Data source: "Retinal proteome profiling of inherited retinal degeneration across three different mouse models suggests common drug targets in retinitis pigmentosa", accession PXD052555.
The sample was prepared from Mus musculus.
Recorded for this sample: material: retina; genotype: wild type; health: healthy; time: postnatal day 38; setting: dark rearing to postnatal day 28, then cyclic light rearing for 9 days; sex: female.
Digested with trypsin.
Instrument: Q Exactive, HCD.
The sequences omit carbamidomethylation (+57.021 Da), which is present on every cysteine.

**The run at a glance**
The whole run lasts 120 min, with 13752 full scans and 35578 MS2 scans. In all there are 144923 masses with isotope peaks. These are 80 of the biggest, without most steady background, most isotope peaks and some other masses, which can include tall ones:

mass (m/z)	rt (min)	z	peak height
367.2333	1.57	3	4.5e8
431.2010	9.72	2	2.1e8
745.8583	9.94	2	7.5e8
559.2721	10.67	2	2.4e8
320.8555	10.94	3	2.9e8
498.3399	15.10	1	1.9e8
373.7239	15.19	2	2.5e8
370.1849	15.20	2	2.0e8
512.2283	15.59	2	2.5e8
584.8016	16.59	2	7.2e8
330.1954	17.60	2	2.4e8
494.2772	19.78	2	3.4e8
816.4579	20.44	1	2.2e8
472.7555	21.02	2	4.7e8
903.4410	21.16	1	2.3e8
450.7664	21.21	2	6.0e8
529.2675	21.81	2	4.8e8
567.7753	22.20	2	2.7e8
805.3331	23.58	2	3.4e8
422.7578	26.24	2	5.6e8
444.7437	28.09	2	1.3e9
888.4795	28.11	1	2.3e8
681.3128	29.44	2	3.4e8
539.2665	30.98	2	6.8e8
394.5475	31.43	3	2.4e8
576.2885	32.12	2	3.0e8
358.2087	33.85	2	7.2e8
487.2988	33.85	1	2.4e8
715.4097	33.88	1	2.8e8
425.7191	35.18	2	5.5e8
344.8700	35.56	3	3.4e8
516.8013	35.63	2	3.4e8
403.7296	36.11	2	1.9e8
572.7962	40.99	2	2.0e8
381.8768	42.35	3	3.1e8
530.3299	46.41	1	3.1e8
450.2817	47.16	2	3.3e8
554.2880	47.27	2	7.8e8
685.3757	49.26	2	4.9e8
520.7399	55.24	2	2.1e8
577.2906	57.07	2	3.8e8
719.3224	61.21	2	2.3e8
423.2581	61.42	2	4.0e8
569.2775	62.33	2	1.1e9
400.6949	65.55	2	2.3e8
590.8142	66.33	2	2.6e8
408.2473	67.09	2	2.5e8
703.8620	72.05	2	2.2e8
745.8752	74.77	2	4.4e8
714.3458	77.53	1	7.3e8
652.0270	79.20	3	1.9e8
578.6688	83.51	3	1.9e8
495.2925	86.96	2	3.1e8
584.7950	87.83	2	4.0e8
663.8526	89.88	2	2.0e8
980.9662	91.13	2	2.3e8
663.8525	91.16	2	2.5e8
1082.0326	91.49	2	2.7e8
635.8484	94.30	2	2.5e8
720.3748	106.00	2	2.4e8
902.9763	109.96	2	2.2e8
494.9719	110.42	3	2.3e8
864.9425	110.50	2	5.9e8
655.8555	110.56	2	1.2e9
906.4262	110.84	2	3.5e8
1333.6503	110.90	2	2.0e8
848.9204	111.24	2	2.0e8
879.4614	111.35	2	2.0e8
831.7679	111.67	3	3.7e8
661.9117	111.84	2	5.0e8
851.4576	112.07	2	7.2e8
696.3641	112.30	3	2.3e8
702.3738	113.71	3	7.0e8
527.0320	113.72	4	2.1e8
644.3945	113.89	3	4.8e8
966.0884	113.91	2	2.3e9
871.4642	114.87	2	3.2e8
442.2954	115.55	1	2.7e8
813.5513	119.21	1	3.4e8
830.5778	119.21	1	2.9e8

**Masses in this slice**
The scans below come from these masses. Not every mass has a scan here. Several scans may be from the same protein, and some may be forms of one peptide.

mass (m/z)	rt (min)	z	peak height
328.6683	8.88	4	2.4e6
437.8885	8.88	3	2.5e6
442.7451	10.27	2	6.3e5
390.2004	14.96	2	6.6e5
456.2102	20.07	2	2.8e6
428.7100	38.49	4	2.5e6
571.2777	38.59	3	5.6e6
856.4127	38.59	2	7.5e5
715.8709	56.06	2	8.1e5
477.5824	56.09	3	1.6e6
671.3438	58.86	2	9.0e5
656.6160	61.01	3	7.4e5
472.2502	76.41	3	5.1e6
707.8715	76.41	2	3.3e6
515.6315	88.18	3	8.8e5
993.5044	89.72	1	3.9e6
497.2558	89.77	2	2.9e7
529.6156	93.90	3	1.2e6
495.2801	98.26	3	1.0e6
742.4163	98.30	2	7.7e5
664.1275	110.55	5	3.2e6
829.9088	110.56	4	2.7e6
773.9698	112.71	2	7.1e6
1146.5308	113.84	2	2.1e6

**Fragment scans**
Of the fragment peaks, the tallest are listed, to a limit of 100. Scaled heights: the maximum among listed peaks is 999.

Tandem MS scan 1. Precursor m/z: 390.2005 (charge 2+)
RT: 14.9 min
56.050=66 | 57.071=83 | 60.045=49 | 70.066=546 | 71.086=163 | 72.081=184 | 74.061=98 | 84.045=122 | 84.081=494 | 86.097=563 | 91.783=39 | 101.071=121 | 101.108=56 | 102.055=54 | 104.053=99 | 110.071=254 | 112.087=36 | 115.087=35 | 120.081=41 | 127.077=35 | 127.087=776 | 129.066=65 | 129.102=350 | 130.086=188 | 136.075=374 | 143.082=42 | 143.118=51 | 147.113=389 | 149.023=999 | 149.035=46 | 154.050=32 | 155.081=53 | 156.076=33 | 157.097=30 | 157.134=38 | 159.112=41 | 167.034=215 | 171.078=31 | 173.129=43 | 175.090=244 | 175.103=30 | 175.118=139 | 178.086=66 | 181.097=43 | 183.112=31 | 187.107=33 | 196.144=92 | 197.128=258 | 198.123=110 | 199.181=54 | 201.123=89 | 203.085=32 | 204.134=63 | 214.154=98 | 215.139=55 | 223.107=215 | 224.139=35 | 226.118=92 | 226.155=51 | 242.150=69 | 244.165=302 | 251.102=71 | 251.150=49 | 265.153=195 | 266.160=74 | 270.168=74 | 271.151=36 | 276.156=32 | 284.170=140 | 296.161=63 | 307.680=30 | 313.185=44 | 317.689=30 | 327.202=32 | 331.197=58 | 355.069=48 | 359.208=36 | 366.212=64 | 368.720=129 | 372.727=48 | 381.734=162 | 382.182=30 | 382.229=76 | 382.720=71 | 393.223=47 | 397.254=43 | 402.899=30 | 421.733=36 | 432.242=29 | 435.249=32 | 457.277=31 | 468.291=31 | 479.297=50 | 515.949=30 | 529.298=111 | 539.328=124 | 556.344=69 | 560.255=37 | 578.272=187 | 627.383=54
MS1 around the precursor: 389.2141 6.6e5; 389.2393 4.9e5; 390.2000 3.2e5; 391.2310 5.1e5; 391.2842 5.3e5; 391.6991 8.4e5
Peaks accounted for: y1 +K = 147.113, y2 +P = 244.165, y3 +S = 331.197, y4 +T = 432.242, y5 +P = 529.298, y5^2 = 265.153, b2 +YS = 251.102, y1-H2O = 129.102, y1-NH3 = 130.086, y2-H2O = 226.155, y3-H2O = 313.185, a2 = 223.107, imm(S) = 60.045, imm(P) = 70.066, imm(T) = 74.061, imm(K-NH3) = 84.081, imm(K) = 101.108, imm(Y) = 136.075
Ranked matches:
* YSPTSPK [0.99]
Protein: DNA-directed RNA polymerase II subunit RPB1 (Polr2a, P08775)

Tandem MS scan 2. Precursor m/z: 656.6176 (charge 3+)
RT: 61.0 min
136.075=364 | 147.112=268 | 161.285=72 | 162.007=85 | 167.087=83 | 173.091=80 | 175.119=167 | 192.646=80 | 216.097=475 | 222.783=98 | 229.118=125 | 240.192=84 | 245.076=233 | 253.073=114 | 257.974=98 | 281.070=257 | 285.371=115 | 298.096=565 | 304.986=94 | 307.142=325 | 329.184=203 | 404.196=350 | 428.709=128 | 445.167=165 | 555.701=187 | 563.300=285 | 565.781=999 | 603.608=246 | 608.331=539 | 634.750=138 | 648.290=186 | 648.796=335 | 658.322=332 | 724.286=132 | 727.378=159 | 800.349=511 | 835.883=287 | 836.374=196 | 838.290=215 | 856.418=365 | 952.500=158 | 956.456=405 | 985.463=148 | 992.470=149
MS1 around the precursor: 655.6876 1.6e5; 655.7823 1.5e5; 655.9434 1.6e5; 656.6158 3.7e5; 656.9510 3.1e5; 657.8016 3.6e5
Peaks accounted for: y1 +K = 147.112, y2 +C = 307.142, y3 +P = 404.196, y10^2 = 565.781, y14^2 = 835.883, b2 +CH = 298.096, b3 +F = 445.167, b6 +DYD = 838.290, imm(Y) = 136.075
Ranked matches:
* CHFDYDPARDSLSPCK [0.90]
Protein: MAGUK p55 subfamily member 2 (Mpp2, Q9WV34)

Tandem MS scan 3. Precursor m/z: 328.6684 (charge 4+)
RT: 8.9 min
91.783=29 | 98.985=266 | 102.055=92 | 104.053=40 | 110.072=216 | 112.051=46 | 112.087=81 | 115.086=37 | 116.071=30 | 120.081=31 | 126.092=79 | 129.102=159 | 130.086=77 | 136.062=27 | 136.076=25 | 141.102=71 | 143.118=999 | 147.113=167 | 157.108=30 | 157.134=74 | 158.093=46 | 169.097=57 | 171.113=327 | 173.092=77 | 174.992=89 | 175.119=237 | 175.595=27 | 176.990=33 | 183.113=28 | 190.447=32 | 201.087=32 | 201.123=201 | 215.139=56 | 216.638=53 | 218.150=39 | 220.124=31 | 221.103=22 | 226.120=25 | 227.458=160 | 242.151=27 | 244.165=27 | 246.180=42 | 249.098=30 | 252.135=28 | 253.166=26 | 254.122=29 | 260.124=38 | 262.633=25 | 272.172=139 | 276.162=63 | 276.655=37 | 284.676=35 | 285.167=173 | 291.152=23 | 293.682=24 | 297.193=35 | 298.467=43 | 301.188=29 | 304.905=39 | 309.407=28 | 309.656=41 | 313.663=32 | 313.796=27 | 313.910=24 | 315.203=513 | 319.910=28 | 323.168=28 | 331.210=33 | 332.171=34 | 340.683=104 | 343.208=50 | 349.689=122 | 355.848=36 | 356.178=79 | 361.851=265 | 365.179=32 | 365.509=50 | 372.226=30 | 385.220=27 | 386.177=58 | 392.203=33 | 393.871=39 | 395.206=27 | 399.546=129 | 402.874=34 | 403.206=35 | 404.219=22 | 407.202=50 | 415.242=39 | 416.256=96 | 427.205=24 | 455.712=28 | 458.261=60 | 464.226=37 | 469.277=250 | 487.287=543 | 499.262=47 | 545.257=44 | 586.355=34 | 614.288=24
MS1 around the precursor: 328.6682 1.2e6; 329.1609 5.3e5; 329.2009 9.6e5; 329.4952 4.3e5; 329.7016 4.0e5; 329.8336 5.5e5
Peaks accounted for: y1 +R = 175.119, y3^2 +TR = 216.638, y4^2 +H = 285.167, y4^3 = 190.447, y5^2 +E = 349.689, y6^2 +D = 407.202, y7^2 +N = 464.226, y8^3 +R = 361.851, y9^3 +L = 399.546, b3 +DLR = 385.220, b4 +N = 499.262, b5 +D = 614.288, y1-H2O = 157.108, y1-NH3 = 158.093, y3-NH3 = 415.242, y4-H2O^2 = 276.162, y4-NH3^2 = 276.655, y5-H2O^2 = 340.683, y7-NH3^2 = 455.712, a2 = 201.123, int(RND) = 386.177, imm(E) = 102.055, imm(H) = 110.072, imm(R-NH3) = 112.087
Ranked matches:
* DLRNDEHTRR [0.99]
Protein: Transforming protein RhoA (Rhoa, Q9QUI0)

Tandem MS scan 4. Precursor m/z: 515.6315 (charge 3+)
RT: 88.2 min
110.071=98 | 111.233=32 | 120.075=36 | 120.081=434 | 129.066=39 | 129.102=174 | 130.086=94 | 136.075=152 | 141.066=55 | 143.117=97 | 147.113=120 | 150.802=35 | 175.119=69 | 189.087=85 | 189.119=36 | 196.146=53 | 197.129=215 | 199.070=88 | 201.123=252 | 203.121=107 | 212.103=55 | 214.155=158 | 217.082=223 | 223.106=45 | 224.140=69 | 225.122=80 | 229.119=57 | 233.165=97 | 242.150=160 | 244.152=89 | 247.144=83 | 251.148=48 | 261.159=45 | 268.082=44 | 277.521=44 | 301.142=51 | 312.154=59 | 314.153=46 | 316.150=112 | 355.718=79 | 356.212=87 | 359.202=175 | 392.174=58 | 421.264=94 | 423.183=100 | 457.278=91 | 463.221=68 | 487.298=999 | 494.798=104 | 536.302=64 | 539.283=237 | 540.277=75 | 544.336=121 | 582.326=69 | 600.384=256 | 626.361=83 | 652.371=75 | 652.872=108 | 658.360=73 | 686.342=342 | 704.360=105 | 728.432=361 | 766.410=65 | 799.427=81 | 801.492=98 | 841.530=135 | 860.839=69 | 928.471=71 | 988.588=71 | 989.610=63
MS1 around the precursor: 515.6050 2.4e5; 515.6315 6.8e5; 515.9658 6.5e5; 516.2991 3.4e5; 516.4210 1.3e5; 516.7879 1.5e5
Peaks accounted for: y1 +K = 147.113, y4 +PSR = 487.298, y4^2 = 244.152, y5 +L = 600.384, y6 +Q = 728.432, y7 +I = 841.530, y7^2 = 421.264, y8 +F = 988.588, y8^2 = 494.798, y9^2 +V = 544.336, y11^2 +SE = 652.371, b2 +QL = 242.150, b6 = 704.360, y1-H2O = 129.102, y1-NH3 = 130.086, y6-H2O^2 = 355.718, y6-NH3^2 = 356.212, b2-H2O = 224.140, b2-NH3 = 225.122, b3-NH3 = 312.154, b5-H2O = 539.283, b5-NH3 = 540.277, b6-H2O = 686.342, b7-H2O = 799.427, b8-NH3 = 928.471, a2 = 214.155, int(SE-CO) = 189.087, int(SE-H2O) = 199.070, int(LS) = 201.123, int(SE) = 217.082, int(EV) = 229.119, int(FI-CO) = 233.165, int(VF) = 247.144, int(FI) = 261.159, int(SEV) = 316.150, int(SEVF) = 463.221, imm(F) = 120.081, y11^2 isotope = 652.872
Ranked matches:
* QLSEVFIQLPSRK [0.99]
Protein: SWI/SNF-related matrix-associated actin-dependent regulator of chromatin subfamily A member 4 (Smarca4, Q3TKT4) (or a close relative)

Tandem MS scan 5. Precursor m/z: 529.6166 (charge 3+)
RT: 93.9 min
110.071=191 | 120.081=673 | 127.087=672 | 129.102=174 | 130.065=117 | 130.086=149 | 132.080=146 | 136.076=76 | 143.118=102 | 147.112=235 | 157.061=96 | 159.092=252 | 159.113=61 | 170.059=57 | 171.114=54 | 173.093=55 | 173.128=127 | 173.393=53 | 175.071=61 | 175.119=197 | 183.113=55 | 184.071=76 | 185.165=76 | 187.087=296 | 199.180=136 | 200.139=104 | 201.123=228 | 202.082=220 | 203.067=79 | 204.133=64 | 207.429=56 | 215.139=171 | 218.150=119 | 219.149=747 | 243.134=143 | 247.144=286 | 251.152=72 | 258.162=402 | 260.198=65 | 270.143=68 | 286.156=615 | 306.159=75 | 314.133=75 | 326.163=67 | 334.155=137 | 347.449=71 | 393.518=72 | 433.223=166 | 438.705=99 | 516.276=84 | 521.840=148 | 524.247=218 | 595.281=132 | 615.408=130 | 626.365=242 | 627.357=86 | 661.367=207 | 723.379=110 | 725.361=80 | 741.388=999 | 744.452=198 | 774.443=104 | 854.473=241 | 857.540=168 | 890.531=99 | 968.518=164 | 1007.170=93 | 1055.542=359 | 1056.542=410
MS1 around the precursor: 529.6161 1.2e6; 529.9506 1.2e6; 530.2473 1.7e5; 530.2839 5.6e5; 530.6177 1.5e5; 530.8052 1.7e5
Peaks accounted for: y1 +K = 147.112, y2 +A = 218.150, y6 = 626.365, y7 +D = 741.388, y8 +I = 854.473, y9 +N = 968.518, y10 +S = 1055.542, b2 +VW = 286.156, b3 +F = 433.223, y1-H2O = 129.102, y1-NH3 = 130.086, y2-H2O = 200.139, y2-NH3 = 201.123, y7-H2O = 723.379, a2 = 258.162, int(SN-H2O) = 184.071, int(SN) = 202.082, int(FV-CO) = 219.149, int(FV) = 247.144, int(HI) = 251.152, int(WF-CO) = 306.159, int(WF) = 334.155, imm(H) = 110.071, imm(F) = 120.081, imm(W) = 159.092, y10 isotope = 1056.542
Ranked matches:
* VWFVSNIDGTHIAK [0.99]
Protein: Glucose-6-phosphate isomerase (Gpi, P06745)

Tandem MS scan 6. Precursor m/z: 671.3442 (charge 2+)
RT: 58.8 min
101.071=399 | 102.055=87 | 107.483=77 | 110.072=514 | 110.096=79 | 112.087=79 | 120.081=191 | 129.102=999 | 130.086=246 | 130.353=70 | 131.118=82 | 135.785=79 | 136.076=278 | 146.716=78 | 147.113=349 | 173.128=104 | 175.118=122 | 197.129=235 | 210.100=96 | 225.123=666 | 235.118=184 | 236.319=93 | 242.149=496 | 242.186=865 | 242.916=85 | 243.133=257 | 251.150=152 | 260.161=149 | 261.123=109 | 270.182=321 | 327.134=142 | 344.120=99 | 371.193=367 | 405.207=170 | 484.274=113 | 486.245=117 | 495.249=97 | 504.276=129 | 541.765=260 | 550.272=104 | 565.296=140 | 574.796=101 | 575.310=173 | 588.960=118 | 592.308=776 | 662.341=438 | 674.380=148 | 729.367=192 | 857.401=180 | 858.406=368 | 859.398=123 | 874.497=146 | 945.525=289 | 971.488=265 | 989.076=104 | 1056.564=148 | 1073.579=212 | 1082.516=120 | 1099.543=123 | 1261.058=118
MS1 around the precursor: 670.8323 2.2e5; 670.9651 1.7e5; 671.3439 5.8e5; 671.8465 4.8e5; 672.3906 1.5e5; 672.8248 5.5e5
Peaks accounted for: y1 +K = 147.113, y5 = 495.249, y6 +P = 592.308, y7 +H = 729.367, y8 +E = 858.406, y9 +I = 971.488, y9^2 = 486.245, y10 +Q = 1099.543, y10^2 = 550.272, b2 +(ac)-SI = 243.133, b3 +Q = 371.193, b4 +I = 484.274, y1-H2O = 129.102, y1-NH3 = 130.086, y10-NH3 = 1082.516, y10-NH3^2 = 541.765, b2-H2O = 225.123, a1 = 102.055, p-H2O^2 = 662.341, int(HP) = 235.118, int(IQ) = 242.149, imm(Q) = 101.071, imm(H) = 110.072, imm(Y) = 136.076
Ranked matches:
* (ac)-SIQIEHPAGGYK [0.99]
Protein: Retinoid isomerohydrolase (Rpe65, Q91ZQ5)

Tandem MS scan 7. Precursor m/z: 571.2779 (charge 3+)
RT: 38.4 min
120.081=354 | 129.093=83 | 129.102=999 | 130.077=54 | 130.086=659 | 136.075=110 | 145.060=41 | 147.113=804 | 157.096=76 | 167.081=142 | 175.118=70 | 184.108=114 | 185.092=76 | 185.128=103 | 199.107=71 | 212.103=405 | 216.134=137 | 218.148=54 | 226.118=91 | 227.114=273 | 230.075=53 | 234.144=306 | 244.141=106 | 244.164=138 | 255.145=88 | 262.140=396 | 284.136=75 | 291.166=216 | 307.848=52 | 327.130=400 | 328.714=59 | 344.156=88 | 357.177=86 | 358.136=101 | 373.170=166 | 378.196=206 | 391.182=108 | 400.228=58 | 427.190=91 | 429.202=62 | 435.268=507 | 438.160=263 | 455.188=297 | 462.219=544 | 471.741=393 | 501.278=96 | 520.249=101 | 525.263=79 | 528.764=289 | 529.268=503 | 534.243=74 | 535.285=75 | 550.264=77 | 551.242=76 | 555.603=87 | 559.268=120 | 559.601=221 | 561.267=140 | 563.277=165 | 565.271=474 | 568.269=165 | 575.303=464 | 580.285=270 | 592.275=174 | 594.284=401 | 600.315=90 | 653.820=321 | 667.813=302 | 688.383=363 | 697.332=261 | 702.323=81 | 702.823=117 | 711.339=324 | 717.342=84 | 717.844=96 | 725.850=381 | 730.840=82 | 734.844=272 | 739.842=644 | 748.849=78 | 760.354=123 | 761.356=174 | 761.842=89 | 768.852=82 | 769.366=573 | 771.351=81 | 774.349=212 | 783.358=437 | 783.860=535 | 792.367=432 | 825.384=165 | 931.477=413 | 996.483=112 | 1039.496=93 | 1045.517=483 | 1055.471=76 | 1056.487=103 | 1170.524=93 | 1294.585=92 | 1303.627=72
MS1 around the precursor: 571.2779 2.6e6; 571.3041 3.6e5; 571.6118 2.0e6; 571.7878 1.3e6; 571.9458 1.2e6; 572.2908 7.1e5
Peaks accounted for: y1 +K = 147.113, y2 +S = 234.144, y3 +G = 291.166, y4 +S = 378.196, y5 +F = 525.263, y11^2 = 592.275, y14^2 +GVE = 734.844, b2 +SR = 244.141, b4 +GV = 400.228, b5 +E = 529.268, b6 +A = 600.315, b9^2 +ARD = 471.741, b10^2 +N = 528.764, b11^2 +M = 594.284, b12^2 +F = 667.813, b13^2 +S = 711.339, b14^2 +G = 739.842, b15^2 +S = 783.358, y1-H2O = 129.102, y1-NH3 = 130.086, y2-H2O = 216.134, y12-H2O = 1294.585, y13-H2O^2 = 697.332, y14-H2O^2 = 725.850, b2-NH3 = 227.114, b3-NH3 = 284.136, b10-NH3 = 1039.496, b10-NH3^2 = 520.249, b11-NH3 = 1170.524, b13-H2O^2 = 702.323, b13-NH3^2 = 702.823, b14-H2O^2 = 730.840, b15-H2O^2 = 774.349, a5 = 501.278, p-H2O^3 = 565.271, int(SG) = 145.060, int(GV) = 157.096, int(DN) = 230.075, int(GVEA) = 357.177, imm(F) = 120.081, b15^2 isotope = 783.860
Ranked matches:
* SRGVEAARDNMFSGSK [0.99]
Protein: Glucose-6-phosphate isomerase (Gpi, P06745)

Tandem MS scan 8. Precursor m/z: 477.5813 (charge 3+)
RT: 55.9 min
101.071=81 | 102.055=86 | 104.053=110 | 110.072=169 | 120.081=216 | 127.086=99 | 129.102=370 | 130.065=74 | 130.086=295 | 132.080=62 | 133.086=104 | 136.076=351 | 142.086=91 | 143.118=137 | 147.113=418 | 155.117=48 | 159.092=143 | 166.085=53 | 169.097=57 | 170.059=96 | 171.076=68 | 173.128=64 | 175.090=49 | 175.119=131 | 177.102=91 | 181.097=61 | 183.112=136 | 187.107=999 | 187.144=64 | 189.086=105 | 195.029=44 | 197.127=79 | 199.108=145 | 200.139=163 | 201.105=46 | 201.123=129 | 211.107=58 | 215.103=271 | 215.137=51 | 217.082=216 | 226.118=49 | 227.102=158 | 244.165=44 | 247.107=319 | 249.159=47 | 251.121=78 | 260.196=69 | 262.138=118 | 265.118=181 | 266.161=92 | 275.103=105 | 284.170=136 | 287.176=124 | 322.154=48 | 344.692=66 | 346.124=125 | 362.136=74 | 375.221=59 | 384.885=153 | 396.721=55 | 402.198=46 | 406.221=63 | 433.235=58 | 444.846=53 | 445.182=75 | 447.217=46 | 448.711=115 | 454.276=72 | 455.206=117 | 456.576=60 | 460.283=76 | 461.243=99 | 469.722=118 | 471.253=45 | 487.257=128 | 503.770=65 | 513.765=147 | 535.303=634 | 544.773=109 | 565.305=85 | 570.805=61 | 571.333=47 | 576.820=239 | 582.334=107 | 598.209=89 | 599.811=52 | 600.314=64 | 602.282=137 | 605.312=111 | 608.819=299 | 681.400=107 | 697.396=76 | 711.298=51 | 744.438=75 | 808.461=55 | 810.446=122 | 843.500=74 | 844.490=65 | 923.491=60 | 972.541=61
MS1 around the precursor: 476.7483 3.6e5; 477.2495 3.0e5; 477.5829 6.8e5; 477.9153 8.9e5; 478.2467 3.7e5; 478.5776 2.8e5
Peaks accounted for: y1 +K = 147.113, y2 +D = 262.138, y3 +L = 375.221, y6 +NRV = 744.438, y7 +V = 843.500, y8 +E = 972.541, y9^2 +P = 535.303, y10^2 +M(ox) = 608.819, b2 +DV = 215.103, b3 +M(ox) = 362.136, y1-H2O = 129.102, y1-NH3 = 130.086, y10-CH4SO^2 = 576.820, y10-H2O^2 = 599.811, y10-NH3^2 = 600.314, a2 = 187.107, imm(E) = 102.055, imm(M) = 104.053
Ranked matches:
* DVM(ox)PEVNRVLDK [0.99]
Protein: Glucose-6-phosphate isomerase (Gpi, P06745)

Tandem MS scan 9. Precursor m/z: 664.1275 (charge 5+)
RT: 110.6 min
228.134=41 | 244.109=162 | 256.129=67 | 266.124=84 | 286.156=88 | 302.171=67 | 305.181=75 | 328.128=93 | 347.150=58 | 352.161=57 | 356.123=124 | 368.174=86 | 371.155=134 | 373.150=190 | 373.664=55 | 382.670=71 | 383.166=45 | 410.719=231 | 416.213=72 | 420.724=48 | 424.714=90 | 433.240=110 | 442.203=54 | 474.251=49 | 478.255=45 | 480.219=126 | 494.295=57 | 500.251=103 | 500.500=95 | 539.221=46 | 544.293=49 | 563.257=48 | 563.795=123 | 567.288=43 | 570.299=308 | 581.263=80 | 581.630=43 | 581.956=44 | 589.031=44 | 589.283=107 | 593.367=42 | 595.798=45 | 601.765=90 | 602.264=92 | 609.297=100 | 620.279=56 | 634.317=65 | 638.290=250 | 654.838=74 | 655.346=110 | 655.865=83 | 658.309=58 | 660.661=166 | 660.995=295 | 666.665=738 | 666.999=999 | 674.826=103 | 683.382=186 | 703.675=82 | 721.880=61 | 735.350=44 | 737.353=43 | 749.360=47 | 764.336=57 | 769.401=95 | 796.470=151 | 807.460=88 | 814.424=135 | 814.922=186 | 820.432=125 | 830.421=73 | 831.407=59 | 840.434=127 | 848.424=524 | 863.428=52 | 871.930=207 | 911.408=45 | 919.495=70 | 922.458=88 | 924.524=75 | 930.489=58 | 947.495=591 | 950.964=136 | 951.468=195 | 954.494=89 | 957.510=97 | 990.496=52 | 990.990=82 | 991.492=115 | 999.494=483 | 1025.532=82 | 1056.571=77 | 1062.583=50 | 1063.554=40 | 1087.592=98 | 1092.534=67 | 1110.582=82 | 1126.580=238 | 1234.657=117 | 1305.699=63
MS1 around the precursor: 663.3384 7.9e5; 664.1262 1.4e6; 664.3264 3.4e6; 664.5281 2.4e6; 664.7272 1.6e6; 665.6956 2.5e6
Peaks accounted for: y3 +GTK = 305.181, y4 +Q = 433.240, y5 +H = 570.299, y6 +I = 683.382, y7 +L = 796.470, y8 +Q = 924.524, y9 +Y = 1087.592, y9^2 = 544.293, y10 +F = 1234.657, y11 +A = 1305.699, y12^2 +H = 721.880, y14^2 +GQ = 814.424, y15^2 +N(deam) = 871.930, y15^3 = 581.630, y16^2 +T = 922.458, y17^2 +G = 950.964, y17^3 = 634.317, y18^2 +P = 999.494, y18^3 = 666.665, y20^2 +GE = 1092.534, b3 +VDH = 352.161, b4 +Q = 480.219, b5 +T = 581.263, b6 +G = 638.290, b7 +P = 735.350, b7^2 = 368.174, b8 +I = 848.424, b8^2 = 424.714, b9 +V = 947.495, b9^2 = 474.251, b10^2 +W = 567.288, b11^2 +G = 595.798, b14^2 +EPG = 737.353, y4-NH3 = 416.213, y15-NH3^2 = 863.428, y18-H2O^2 = 990.496, y18-NH3^2 = 990.990, b5-H2O = 563.257, b6-H2O = 620.279, b8-H2O = 830.421, b8-NH3 = 831.407, a8 = 820.432, a9 = 919.495, int(WG) = 244.109, int(TGP) = 256.129, int(HQ) = 266.124, int(VW) = 286.156, int(PGTN(deam)) = 371.155, int(WGE) = 373.150, y18^3 isotope = 666.999, y14^2 isotope = 814.922, y17^2 isotope = 951.468, y18-NH3^2 isotope = 991.492
Ranked matches:
* VDHQTGPIVWGEPGTN(deam)GQHAFYQLIHQGTK [0.98]
Protein: Glucose-6-phosphate isomerase (Gpi, P06745)

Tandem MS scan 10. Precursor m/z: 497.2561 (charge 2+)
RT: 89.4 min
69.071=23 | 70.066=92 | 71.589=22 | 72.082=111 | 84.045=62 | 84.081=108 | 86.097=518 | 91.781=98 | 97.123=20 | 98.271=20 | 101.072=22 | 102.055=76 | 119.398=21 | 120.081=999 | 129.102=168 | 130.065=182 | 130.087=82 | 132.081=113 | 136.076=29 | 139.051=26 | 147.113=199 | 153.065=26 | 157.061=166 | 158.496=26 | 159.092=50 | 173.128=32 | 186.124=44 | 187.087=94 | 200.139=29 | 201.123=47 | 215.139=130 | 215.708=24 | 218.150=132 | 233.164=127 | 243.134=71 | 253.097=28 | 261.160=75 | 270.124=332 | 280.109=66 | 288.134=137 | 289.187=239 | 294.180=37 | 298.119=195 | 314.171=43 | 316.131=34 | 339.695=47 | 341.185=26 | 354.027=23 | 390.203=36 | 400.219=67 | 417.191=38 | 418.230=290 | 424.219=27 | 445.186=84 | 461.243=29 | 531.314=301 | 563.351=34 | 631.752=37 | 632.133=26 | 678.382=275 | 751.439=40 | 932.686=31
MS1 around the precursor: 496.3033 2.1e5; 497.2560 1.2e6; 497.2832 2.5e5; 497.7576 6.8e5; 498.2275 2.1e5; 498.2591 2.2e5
Peaks accounted for: y1 +K = 147.113, y2 +A = 218.150, y3 +A = 289.187, y4 +E = 418.230, y5 +L = 531.314, y6 +F = 678.382, y6^2 = 339.695, b2 +EW = 316.131, y1-H2O = 129.102, y1-NH3 = 130.087, y2-H2O = 200.139, y2-NH3 = 201.123, y4-H2O = 400.219, y7-NH3^2 = 424.219, b2-H2O = 298.119, b3-H2O = 445.186, a1 = 102.055, a2 = 288.134, int(LE-CO) = 215.139, int(FL-CO) = 233.164, int(LE) = 243.134, int(FL) = 261.160, int(LEA) = 314.171, int(FLE) = 390.203, int(FLEA) = 461.243, imm(E-H2O) = 84.045, imm(K-NH3) = 84.081, imm(L/I) = 86.097, imm(F) = 120.081, imm(W) = 159.092
Ranked matches:
* EWFLEAAK [0.99]
Protein: Glucose-6-phosphate isomerase (Gpi, P06745)

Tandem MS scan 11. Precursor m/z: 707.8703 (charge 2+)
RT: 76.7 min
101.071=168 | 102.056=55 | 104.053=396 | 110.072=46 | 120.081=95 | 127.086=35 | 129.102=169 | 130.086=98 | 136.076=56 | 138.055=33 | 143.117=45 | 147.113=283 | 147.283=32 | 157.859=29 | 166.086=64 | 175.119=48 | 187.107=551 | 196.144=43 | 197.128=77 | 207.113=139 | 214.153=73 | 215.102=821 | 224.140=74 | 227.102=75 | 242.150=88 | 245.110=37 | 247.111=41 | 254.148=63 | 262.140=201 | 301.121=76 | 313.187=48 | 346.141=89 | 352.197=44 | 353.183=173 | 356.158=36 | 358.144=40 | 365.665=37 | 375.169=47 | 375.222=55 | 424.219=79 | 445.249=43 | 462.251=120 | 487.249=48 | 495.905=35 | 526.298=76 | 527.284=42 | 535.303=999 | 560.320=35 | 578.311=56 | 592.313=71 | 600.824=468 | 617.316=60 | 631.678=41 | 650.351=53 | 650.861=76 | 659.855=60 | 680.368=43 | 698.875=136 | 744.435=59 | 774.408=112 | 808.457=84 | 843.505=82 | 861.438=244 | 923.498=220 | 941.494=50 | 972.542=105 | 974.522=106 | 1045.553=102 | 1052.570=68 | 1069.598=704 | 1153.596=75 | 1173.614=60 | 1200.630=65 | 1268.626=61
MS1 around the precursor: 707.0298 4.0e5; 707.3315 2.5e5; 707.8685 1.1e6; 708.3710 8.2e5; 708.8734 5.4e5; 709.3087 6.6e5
Compared with scan 8, this peptide measures about 16.00 Da lighter. The peaks in common include scan 8's b2, y1, y2, y3, y6, y7, y8 and y9^2. Moved by the same mass, divided by the ion's charge: scan 8's b3 to 346.141, y10^2 to 600.824.
Peaks accounted for: y1 +K = 147.113, y2 +D = 262.140, y3 +L = 375.222, y6 +NRV = 744.435, y7 +V = 843.505, y8 +E = 972.542, y9 +P = 1069.598, y9^2 = 535.303, y10 +M = 1200.630, y10^2 = 600.824, y11^2 +V = 650.351, b2 +DV = 215.102, b3 +M = 346.141, b10 = 1153.596, b11 +D = 1268.626, y1-H2O = 129.102, y1-NH3 = 130.086, y2-NH3 = 245.110, y9-NH3 = 1052.570, y9-H2O^2 = 526.298, y10-NH3^2 = 592.313, a2 = 187.107, int(PE) = 227.102, int(MPE) = 358.144, imm(E) = 102.056, imm(M) = 104.053
Ranked matches:
* DVMPEVNRVLDK [0.99]
Protein: Glucose-6-phosphate isomerase (Gpi, P06745)

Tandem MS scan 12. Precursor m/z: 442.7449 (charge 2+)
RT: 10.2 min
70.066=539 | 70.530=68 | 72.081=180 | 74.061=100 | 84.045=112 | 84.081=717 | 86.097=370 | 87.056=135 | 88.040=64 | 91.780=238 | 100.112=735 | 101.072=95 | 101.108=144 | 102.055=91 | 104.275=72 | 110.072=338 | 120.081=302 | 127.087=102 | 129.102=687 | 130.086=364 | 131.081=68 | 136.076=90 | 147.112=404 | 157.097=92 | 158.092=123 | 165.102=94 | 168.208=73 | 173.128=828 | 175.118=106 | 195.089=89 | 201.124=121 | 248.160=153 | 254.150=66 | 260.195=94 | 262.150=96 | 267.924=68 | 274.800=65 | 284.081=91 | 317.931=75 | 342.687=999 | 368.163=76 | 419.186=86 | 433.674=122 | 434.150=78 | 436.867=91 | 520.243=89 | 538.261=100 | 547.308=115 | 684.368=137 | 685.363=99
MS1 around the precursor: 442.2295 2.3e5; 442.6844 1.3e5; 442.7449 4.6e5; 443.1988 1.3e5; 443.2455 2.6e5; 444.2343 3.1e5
Peaks accounted for: y1 +K = 147.112, y2 +L = 260.195, y5 +TDA = 547.308, y6 +H = 684.368, y6^2 = 342.687, b2 +SL = 201.124, y1-H2O = 129.102, y1-NH3 = 130.086, a2 = 173.128, imm(T) = 74.061, imm(K-NH3) = 84.081, imm(L/I) = 86.097, imm(D) = 88.040, imm(K) = 101.108, imm(H) = 110.072
Ranked matches:
* SLHTDALK [0.95]
Protein: Inactive tyrosine-protein kinase PEAK1 (Peak1, Q69Z38)

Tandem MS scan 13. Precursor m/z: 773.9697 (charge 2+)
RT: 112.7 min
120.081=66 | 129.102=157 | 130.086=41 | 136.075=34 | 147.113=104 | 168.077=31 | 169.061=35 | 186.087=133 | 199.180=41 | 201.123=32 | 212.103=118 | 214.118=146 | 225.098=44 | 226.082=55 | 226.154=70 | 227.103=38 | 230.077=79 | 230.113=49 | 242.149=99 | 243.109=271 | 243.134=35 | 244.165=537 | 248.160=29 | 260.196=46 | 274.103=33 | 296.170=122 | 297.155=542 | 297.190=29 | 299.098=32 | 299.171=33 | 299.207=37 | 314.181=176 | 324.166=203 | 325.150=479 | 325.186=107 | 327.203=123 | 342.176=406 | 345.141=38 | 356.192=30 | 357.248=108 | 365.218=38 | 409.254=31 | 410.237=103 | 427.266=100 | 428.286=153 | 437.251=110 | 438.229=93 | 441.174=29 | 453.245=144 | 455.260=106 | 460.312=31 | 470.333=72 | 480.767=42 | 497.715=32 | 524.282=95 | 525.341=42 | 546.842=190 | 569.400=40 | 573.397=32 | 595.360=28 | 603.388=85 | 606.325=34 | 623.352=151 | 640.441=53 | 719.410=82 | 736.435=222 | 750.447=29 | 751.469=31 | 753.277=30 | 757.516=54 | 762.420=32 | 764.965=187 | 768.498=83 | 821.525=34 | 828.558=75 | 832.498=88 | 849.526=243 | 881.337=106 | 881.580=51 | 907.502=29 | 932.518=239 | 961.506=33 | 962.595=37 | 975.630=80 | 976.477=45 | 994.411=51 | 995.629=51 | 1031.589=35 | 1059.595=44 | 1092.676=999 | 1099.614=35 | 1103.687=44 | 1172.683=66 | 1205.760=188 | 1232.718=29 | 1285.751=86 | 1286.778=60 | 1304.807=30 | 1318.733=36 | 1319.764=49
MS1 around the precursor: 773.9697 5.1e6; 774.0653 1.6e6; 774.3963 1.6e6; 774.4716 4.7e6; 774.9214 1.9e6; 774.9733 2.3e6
Peaks accounted for: y1 +K = 147.113, y2 +P = 244.165, y3 +L = 357.248, y4 +L = 470.333, y5 +V = 569.400, y6 +A = 640.441, y7 +Q = 768.498, y8 +I = 881.580, y9 +N = 995.629, y10 +P = 1092.676, y10^2 = 546.842, y11 +L = 1205.760, y11^2 = 603.388, b2 +QG = 186.087, b3 +G = 243.109, b4 +V = 342.176, b5 +L = 455.260, b9 = 907.502, y1-H2O = 129.102, y1-NH3 = 130.086, y2-H2O = 226.154, y7-NH3 = 751.469, b2-H2O = 168.077, b2-NH3 = 169.061, b3-H2O = 225.098, b3-NH3 = 226.082, b4-H2O = 324.166, b4-NH3 = 325.150, b5-H2O = 437.251, b5-NH3 = 438.229, b8-NH3 = 762.420, b10-NH3 = 961.506, b11-H2O = 1059.595, b12-H2O = 1172.683, b13-H2O = 1285.751, a4 = 314.181, a5 = 427.266, p-H2O^2 = 764.965, int(PN) = 212.103, int(GGV) = 214.118, int(IQ) = 242.149, int(QAV) = 299.171, int(LPN) = 325.186, int(GGVL) = 327.203, int(NIQ) = 356.192, int(PNIQ) = 453.245, int(PNIQA) = 524.282, int(PNIQAV) = 623.352
Ranked matches:
* QGGVLPNIQAVLLPK [0.99]
Protein: Histone H2AX (H2ax, P27661) (or a close relative)

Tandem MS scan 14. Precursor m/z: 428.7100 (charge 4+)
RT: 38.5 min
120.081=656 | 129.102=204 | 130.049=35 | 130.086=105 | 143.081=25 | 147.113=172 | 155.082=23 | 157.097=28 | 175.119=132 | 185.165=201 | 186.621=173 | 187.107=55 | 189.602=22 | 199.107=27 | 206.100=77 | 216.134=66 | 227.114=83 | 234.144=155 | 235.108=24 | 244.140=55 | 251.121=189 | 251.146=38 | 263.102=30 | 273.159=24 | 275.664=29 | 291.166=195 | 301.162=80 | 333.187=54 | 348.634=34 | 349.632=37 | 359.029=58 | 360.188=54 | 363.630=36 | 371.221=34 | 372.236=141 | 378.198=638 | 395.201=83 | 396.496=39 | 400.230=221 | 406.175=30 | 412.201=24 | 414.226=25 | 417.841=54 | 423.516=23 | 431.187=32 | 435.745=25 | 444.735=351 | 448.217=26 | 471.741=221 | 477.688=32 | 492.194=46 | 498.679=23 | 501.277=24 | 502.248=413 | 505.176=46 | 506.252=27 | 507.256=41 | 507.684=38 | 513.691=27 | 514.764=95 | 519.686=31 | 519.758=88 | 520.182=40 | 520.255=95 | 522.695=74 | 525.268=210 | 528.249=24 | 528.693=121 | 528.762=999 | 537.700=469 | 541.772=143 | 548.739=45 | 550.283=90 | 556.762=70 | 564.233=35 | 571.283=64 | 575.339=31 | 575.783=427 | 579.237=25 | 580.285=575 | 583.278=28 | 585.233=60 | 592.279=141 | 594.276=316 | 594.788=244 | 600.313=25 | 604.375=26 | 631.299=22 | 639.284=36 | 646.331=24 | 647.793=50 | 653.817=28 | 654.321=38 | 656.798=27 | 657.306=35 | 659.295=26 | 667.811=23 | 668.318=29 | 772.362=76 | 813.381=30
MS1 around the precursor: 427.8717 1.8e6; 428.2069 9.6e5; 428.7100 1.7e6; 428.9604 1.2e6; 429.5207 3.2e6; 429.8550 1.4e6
Same neutral mass as scan 7, in a different charge state and at about the same time. Shared peaks include that scan's b11^2, b12^2, y1, y2, y3, y4, y5 and y11^2.
Peaks accounted for: y1 +K = 147.113, y2 +S = 234.144, y3 +G = 291.166, y4 +S = 378.198, y4^2 = 189.602, y5 +F = 525.268, y10^2 = 556.762, y11^2 +A = 592.279, y12^2 +E = 656.798, b2 +SR = 244.140, b3 +G = 301.162, b4 +V = 400.230, b6 +EA = 600.313, b8^2 +AR = 414.226, b9^2 +D = 471.741, b10^2 +N = 528.762, b11^2 +M = 594.276, b12^2 +F = 667.811, y1-H2O = 129.102, y1-NH3 = 130.086, y2-H2O = 216.134, y3-H2O = 273.159, y4-H2O = 360.188, y5-H2O = 507.256, y6-NH3 = 639.284, y12-H2O^2 = 647.793, b2-NH3 = 227.114, b6-NH3 = 583.278, b7-NH3 = 654.321, b10-H2O^2 = 519.758, b12-NH3^2 = 659.295, a4 = 372.236, int(AA) = 143.081, int(GV) = 157.097, int(FS) = 235.108, imm(F) = 120.081, b10-H2O^2 isotope = 520.255, b12^2 isotope = 668.318
Ranked matches:
* SRGVEAARDNMFSGSK [0.99]
Protein: Glucose-6-phosphate isomerase (Gpi, P06745)

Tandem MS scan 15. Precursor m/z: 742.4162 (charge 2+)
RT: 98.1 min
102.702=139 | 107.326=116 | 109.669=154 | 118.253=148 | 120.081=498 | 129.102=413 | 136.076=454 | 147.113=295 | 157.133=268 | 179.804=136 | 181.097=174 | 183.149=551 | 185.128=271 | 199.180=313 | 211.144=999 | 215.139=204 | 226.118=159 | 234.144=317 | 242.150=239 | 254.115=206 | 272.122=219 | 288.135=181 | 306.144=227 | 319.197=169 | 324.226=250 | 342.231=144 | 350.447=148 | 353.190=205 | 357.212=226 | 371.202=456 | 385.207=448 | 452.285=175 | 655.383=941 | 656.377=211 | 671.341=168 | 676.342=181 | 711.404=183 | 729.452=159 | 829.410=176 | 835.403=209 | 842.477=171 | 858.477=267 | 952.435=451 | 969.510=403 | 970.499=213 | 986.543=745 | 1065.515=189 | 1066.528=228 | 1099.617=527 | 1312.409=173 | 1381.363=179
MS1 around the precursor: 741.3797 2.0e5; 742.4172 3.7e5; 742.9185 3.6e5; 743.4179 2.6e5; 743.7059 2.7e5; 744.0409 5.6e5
Peaks accounted for: y1 +K = 147.113, y2 +S = 234.144, y3 +H = 371.202, y6 +NLL = 711.404, y7 +F = 858.477, y8 +Q = 986.543, y9 +I = 1099.617, y11^2 +PL = 655.383, b3 +SSP = 272.122, b4 +L = 385.207, y1-H2O = 129.102, y3-H2O = 353.190, y8-NH3 = 969.510, b3-H2O = 254.115, a4 = 357.212, int(PLI) = 324.226, int(PLIQ) = 452.285, imm(F) = 120.081
Ranked matches:
* SSPLIQFNLLHSK [0.99]
Protein: AP-2 complex subunit alpha-2 (Ap2a2, P17427)

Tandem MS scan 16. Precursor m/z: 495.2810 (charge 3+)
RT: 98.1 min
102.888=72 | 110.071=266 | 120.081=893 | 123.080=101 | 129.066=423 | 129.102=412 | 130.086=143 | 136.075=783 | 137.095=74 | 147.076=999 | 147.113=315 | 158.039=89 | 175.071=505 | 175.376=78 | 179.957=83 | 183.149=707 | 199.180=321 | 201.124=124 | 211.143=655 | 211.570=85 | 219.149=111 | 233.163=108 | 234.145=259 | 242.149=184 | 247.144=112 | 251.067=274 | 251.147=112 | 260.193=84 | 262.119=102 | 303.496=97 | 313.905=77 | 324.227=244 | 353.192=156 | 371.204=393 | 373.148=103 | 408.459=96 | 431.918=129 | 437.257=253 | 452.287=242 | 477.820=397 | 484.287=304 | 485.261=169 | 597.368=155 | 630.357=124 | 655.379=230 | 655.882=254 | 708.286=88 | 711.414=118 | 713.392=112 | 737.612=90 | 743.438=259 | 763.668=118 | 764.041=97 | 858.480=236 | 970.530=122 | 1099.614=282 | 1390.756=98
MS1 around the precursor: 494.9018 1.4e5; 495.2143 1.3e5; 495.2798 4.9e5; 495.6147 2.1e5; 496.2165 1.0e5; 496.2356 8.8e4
The same neutral mass as scan 15, in a different charge state and at about the same time. Recurring here: that scan's y1, y2, y3, y6, y7, y9 and y11^2.
Peaks accounted for: y1 +K = 147.113, y2 +S = 234.145, y3 +H = 371.204, y4 +L = 484.287, y5 +L = 597.368, y6 +N = 711.414, y7 +F = 858.480, y9 +IQ = 1099.614, y11^2 +PL = 655.379, y11^3 = 437.257, b2 +SS = 175.071, y1-H2O = 129.102, y1-NH3 = 130.086, y3-H2O = 353.192, y8-NH3^2 = 485.261, a2 = 147.076, int(PL-CO) = 183.149, int(PL) = 211.143, int(IQ) = 242.149, int(LH) = 251.147, int(FN) = 262.119, int(PLI) = 324.227, int(PLIQ) = 452.287, imm(H) = 110.071, imm(F) = 120.081, y11^2 isotope = 655.882
Ranked matches:
* SSPLIQFNLLHSK [0.99]
Protein: AP-2 complex subunit alpha-2 (Ap2a2, P17427)

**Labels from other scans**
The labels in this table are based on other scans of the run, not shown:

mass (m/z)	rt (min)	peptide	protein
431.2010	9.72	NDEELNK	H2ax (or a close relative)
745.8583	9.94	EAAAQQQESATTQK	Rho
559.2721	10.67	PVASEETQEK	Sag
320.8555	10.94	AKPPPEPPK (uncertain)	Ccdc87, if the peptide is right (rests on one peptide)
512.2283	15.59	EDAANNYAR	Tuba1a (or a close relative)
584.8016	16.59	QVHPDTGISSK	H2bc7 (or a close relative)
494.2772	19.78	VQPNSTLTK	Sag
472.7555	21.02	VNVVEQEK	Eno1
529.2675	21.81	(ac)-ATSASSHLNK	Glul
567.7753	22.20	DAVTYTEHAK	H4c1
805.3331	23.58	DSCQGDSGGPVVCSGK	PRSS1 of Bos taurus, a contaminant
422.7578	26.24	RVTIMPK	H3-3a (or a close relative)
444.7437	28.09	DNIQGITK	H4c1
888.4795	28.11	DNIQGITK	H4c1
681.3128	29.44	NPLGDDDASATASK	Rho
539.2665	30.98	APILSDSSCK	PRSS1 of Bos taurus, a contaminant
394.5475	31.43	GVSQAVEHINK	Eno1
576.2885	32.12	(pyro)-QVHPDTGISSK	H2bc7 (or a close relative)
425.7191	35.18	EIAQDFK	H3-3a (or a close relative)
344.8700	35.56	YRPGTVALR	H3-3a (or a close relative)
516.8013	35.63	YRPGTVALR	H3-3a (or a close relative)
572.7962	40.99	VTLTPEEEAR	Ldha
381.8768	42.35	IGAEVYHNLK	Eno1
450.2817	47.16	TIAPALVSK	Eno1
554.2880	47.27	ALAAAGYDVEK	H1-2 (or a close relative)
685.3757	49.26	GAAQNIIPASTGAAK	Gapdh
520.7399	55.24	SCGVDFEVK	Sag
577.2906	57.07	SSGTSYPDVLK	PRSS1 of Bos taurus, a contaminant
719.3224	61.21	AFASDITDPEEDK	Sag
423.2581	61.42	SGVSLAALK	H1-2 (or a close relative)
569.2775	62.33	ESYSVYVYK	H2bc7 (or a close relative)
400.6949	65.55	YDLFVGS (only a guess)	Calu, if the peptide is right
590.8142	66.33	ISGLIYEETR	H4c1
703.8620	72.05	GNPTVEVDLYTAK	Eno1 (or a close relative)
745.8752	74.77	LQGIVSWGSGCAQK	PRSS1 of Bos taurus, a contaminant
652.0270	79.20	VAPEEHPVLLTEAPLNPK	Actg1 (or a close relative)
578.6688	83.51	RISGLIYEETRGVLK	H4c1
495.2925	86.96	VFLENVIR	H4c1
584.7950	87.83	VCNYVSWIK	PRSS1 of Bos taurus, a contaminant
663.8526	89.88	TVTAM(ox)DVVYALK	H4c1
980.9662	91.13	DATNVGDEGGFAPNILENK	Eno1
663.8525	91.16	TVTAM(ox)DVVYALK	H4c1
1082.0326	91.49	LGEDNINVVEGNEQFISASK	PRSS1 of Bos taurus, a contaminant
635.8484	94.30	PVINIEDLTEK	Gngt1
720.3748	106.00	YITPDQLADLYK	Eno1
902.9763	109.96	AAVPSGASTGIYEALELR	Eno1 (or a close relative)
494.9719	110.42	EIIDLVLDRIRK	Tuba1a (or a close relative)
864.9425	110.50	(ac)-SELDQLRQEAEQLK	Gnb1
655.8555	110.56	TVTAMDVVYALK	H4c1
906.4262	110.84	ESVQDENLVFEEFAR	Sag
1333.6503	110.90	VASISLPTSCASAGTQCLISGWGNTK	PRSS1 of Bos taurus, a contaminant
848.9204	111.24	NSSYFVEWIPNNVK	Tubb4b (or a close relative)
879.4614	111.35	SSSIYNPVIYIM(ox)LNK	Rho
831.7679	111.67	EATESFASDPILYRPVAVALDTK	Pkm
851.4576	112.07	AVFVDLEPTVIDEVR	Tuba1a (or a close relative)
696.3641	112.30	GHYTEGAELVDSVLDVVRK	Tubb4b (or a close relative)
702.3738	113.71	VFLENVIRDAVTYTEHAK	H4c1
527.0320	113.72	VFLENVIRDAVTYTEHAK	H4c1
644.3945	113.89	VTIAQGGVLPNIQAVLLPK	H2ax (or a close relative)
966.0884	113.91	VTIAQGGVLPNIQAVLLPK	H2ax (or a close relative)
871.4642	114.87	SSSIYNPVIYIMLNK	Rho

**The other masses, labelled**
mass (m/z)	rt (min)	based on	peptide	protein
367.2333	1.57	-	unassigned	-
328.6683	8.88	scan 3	DLRNDEHTRR	Rhoa
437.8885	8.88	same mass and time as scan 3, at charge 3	DLRNDEHTRR	Rhoa
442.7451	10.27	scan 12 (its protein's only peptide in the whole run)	SLHTDALK	Peak1 (rests on one peptide)
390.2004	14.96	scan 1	YSPTSPK	Polr2a
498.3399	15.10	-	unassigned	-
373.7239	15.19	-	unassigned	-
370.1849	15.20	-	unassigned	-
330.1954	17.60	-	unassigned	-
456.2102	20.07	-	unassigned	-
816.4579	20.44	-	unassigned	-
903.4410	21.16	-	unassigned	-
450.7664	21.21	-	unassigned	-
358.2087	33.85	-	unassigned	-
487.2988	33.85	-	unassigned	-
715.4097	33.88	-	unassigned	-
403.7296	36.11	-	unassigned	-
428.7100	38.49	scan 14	SRGVEAARDNMFSGSK	Gpi
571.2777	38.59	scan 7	SRGVEAARDNMFSGSK	Gpi
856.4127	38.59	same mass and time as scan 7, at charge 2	SRGVEAARDNMFSGSK	Gpi
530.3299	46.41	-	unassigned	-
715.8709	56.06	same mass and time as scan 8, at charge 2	DVM(ox)PEVNRVLDK	Gpi
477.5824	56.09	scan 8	DVM(ox)PEVNRVLDK	Gpi
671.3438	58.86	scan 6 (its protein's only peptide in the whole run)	(ac)-SIQIEHPAGGYK	Rpe65 (rests on one peptide)
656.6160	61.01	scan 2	CHFDYDPARDSLSPCK	Mpp2
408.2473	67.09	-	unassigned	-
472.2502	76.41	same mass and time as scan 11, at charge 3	DVMPEVNRVLDK	Gpi
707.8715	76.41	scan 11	DVMPEVNRVLDK	Gpi
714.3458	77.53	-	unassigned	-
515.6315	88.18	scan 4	QLSEVFIQLPSRK	Smarca4 (or a close relative)
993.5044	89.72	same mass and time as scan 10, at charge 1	EWFLEAAK	Gpi
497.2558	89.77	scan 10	EWFLEAAK	Gpi
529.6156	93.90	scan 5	VWFVSNIDGTHIAK	Gpi
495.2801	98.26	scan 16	SSPLIQFNLLHSK	Ap2a2
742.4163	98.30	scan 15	SSPLIQFNLLHSK	Ap2a2
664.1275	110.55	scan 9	VDHQTGPIVWGEPGTN(deam)GQHAFYQLIHQGTK	Gpi
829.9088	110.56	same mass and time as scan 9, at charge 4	VDHQTGPIVWGEPGTN(deam)GQHAFYQLIHQGTK	Gpi
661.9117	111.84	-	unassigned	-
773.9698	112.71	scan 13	QGGVLPNIQAVLLPK	H2ax (or a close relative)
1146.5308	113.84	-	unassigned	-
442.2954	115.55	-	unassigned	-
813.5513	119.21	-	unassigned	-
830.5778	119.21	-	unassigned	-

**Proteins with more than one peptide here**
- Scans 5, 7, 8, 9, 10, 11 and 14: 5 peptides of Glucose-6-phosphate isomerase (Gpi, P06745). These scans cover residues 74-89, 117-128, 181-194, 227-234 and 371-400 of its 558 residues.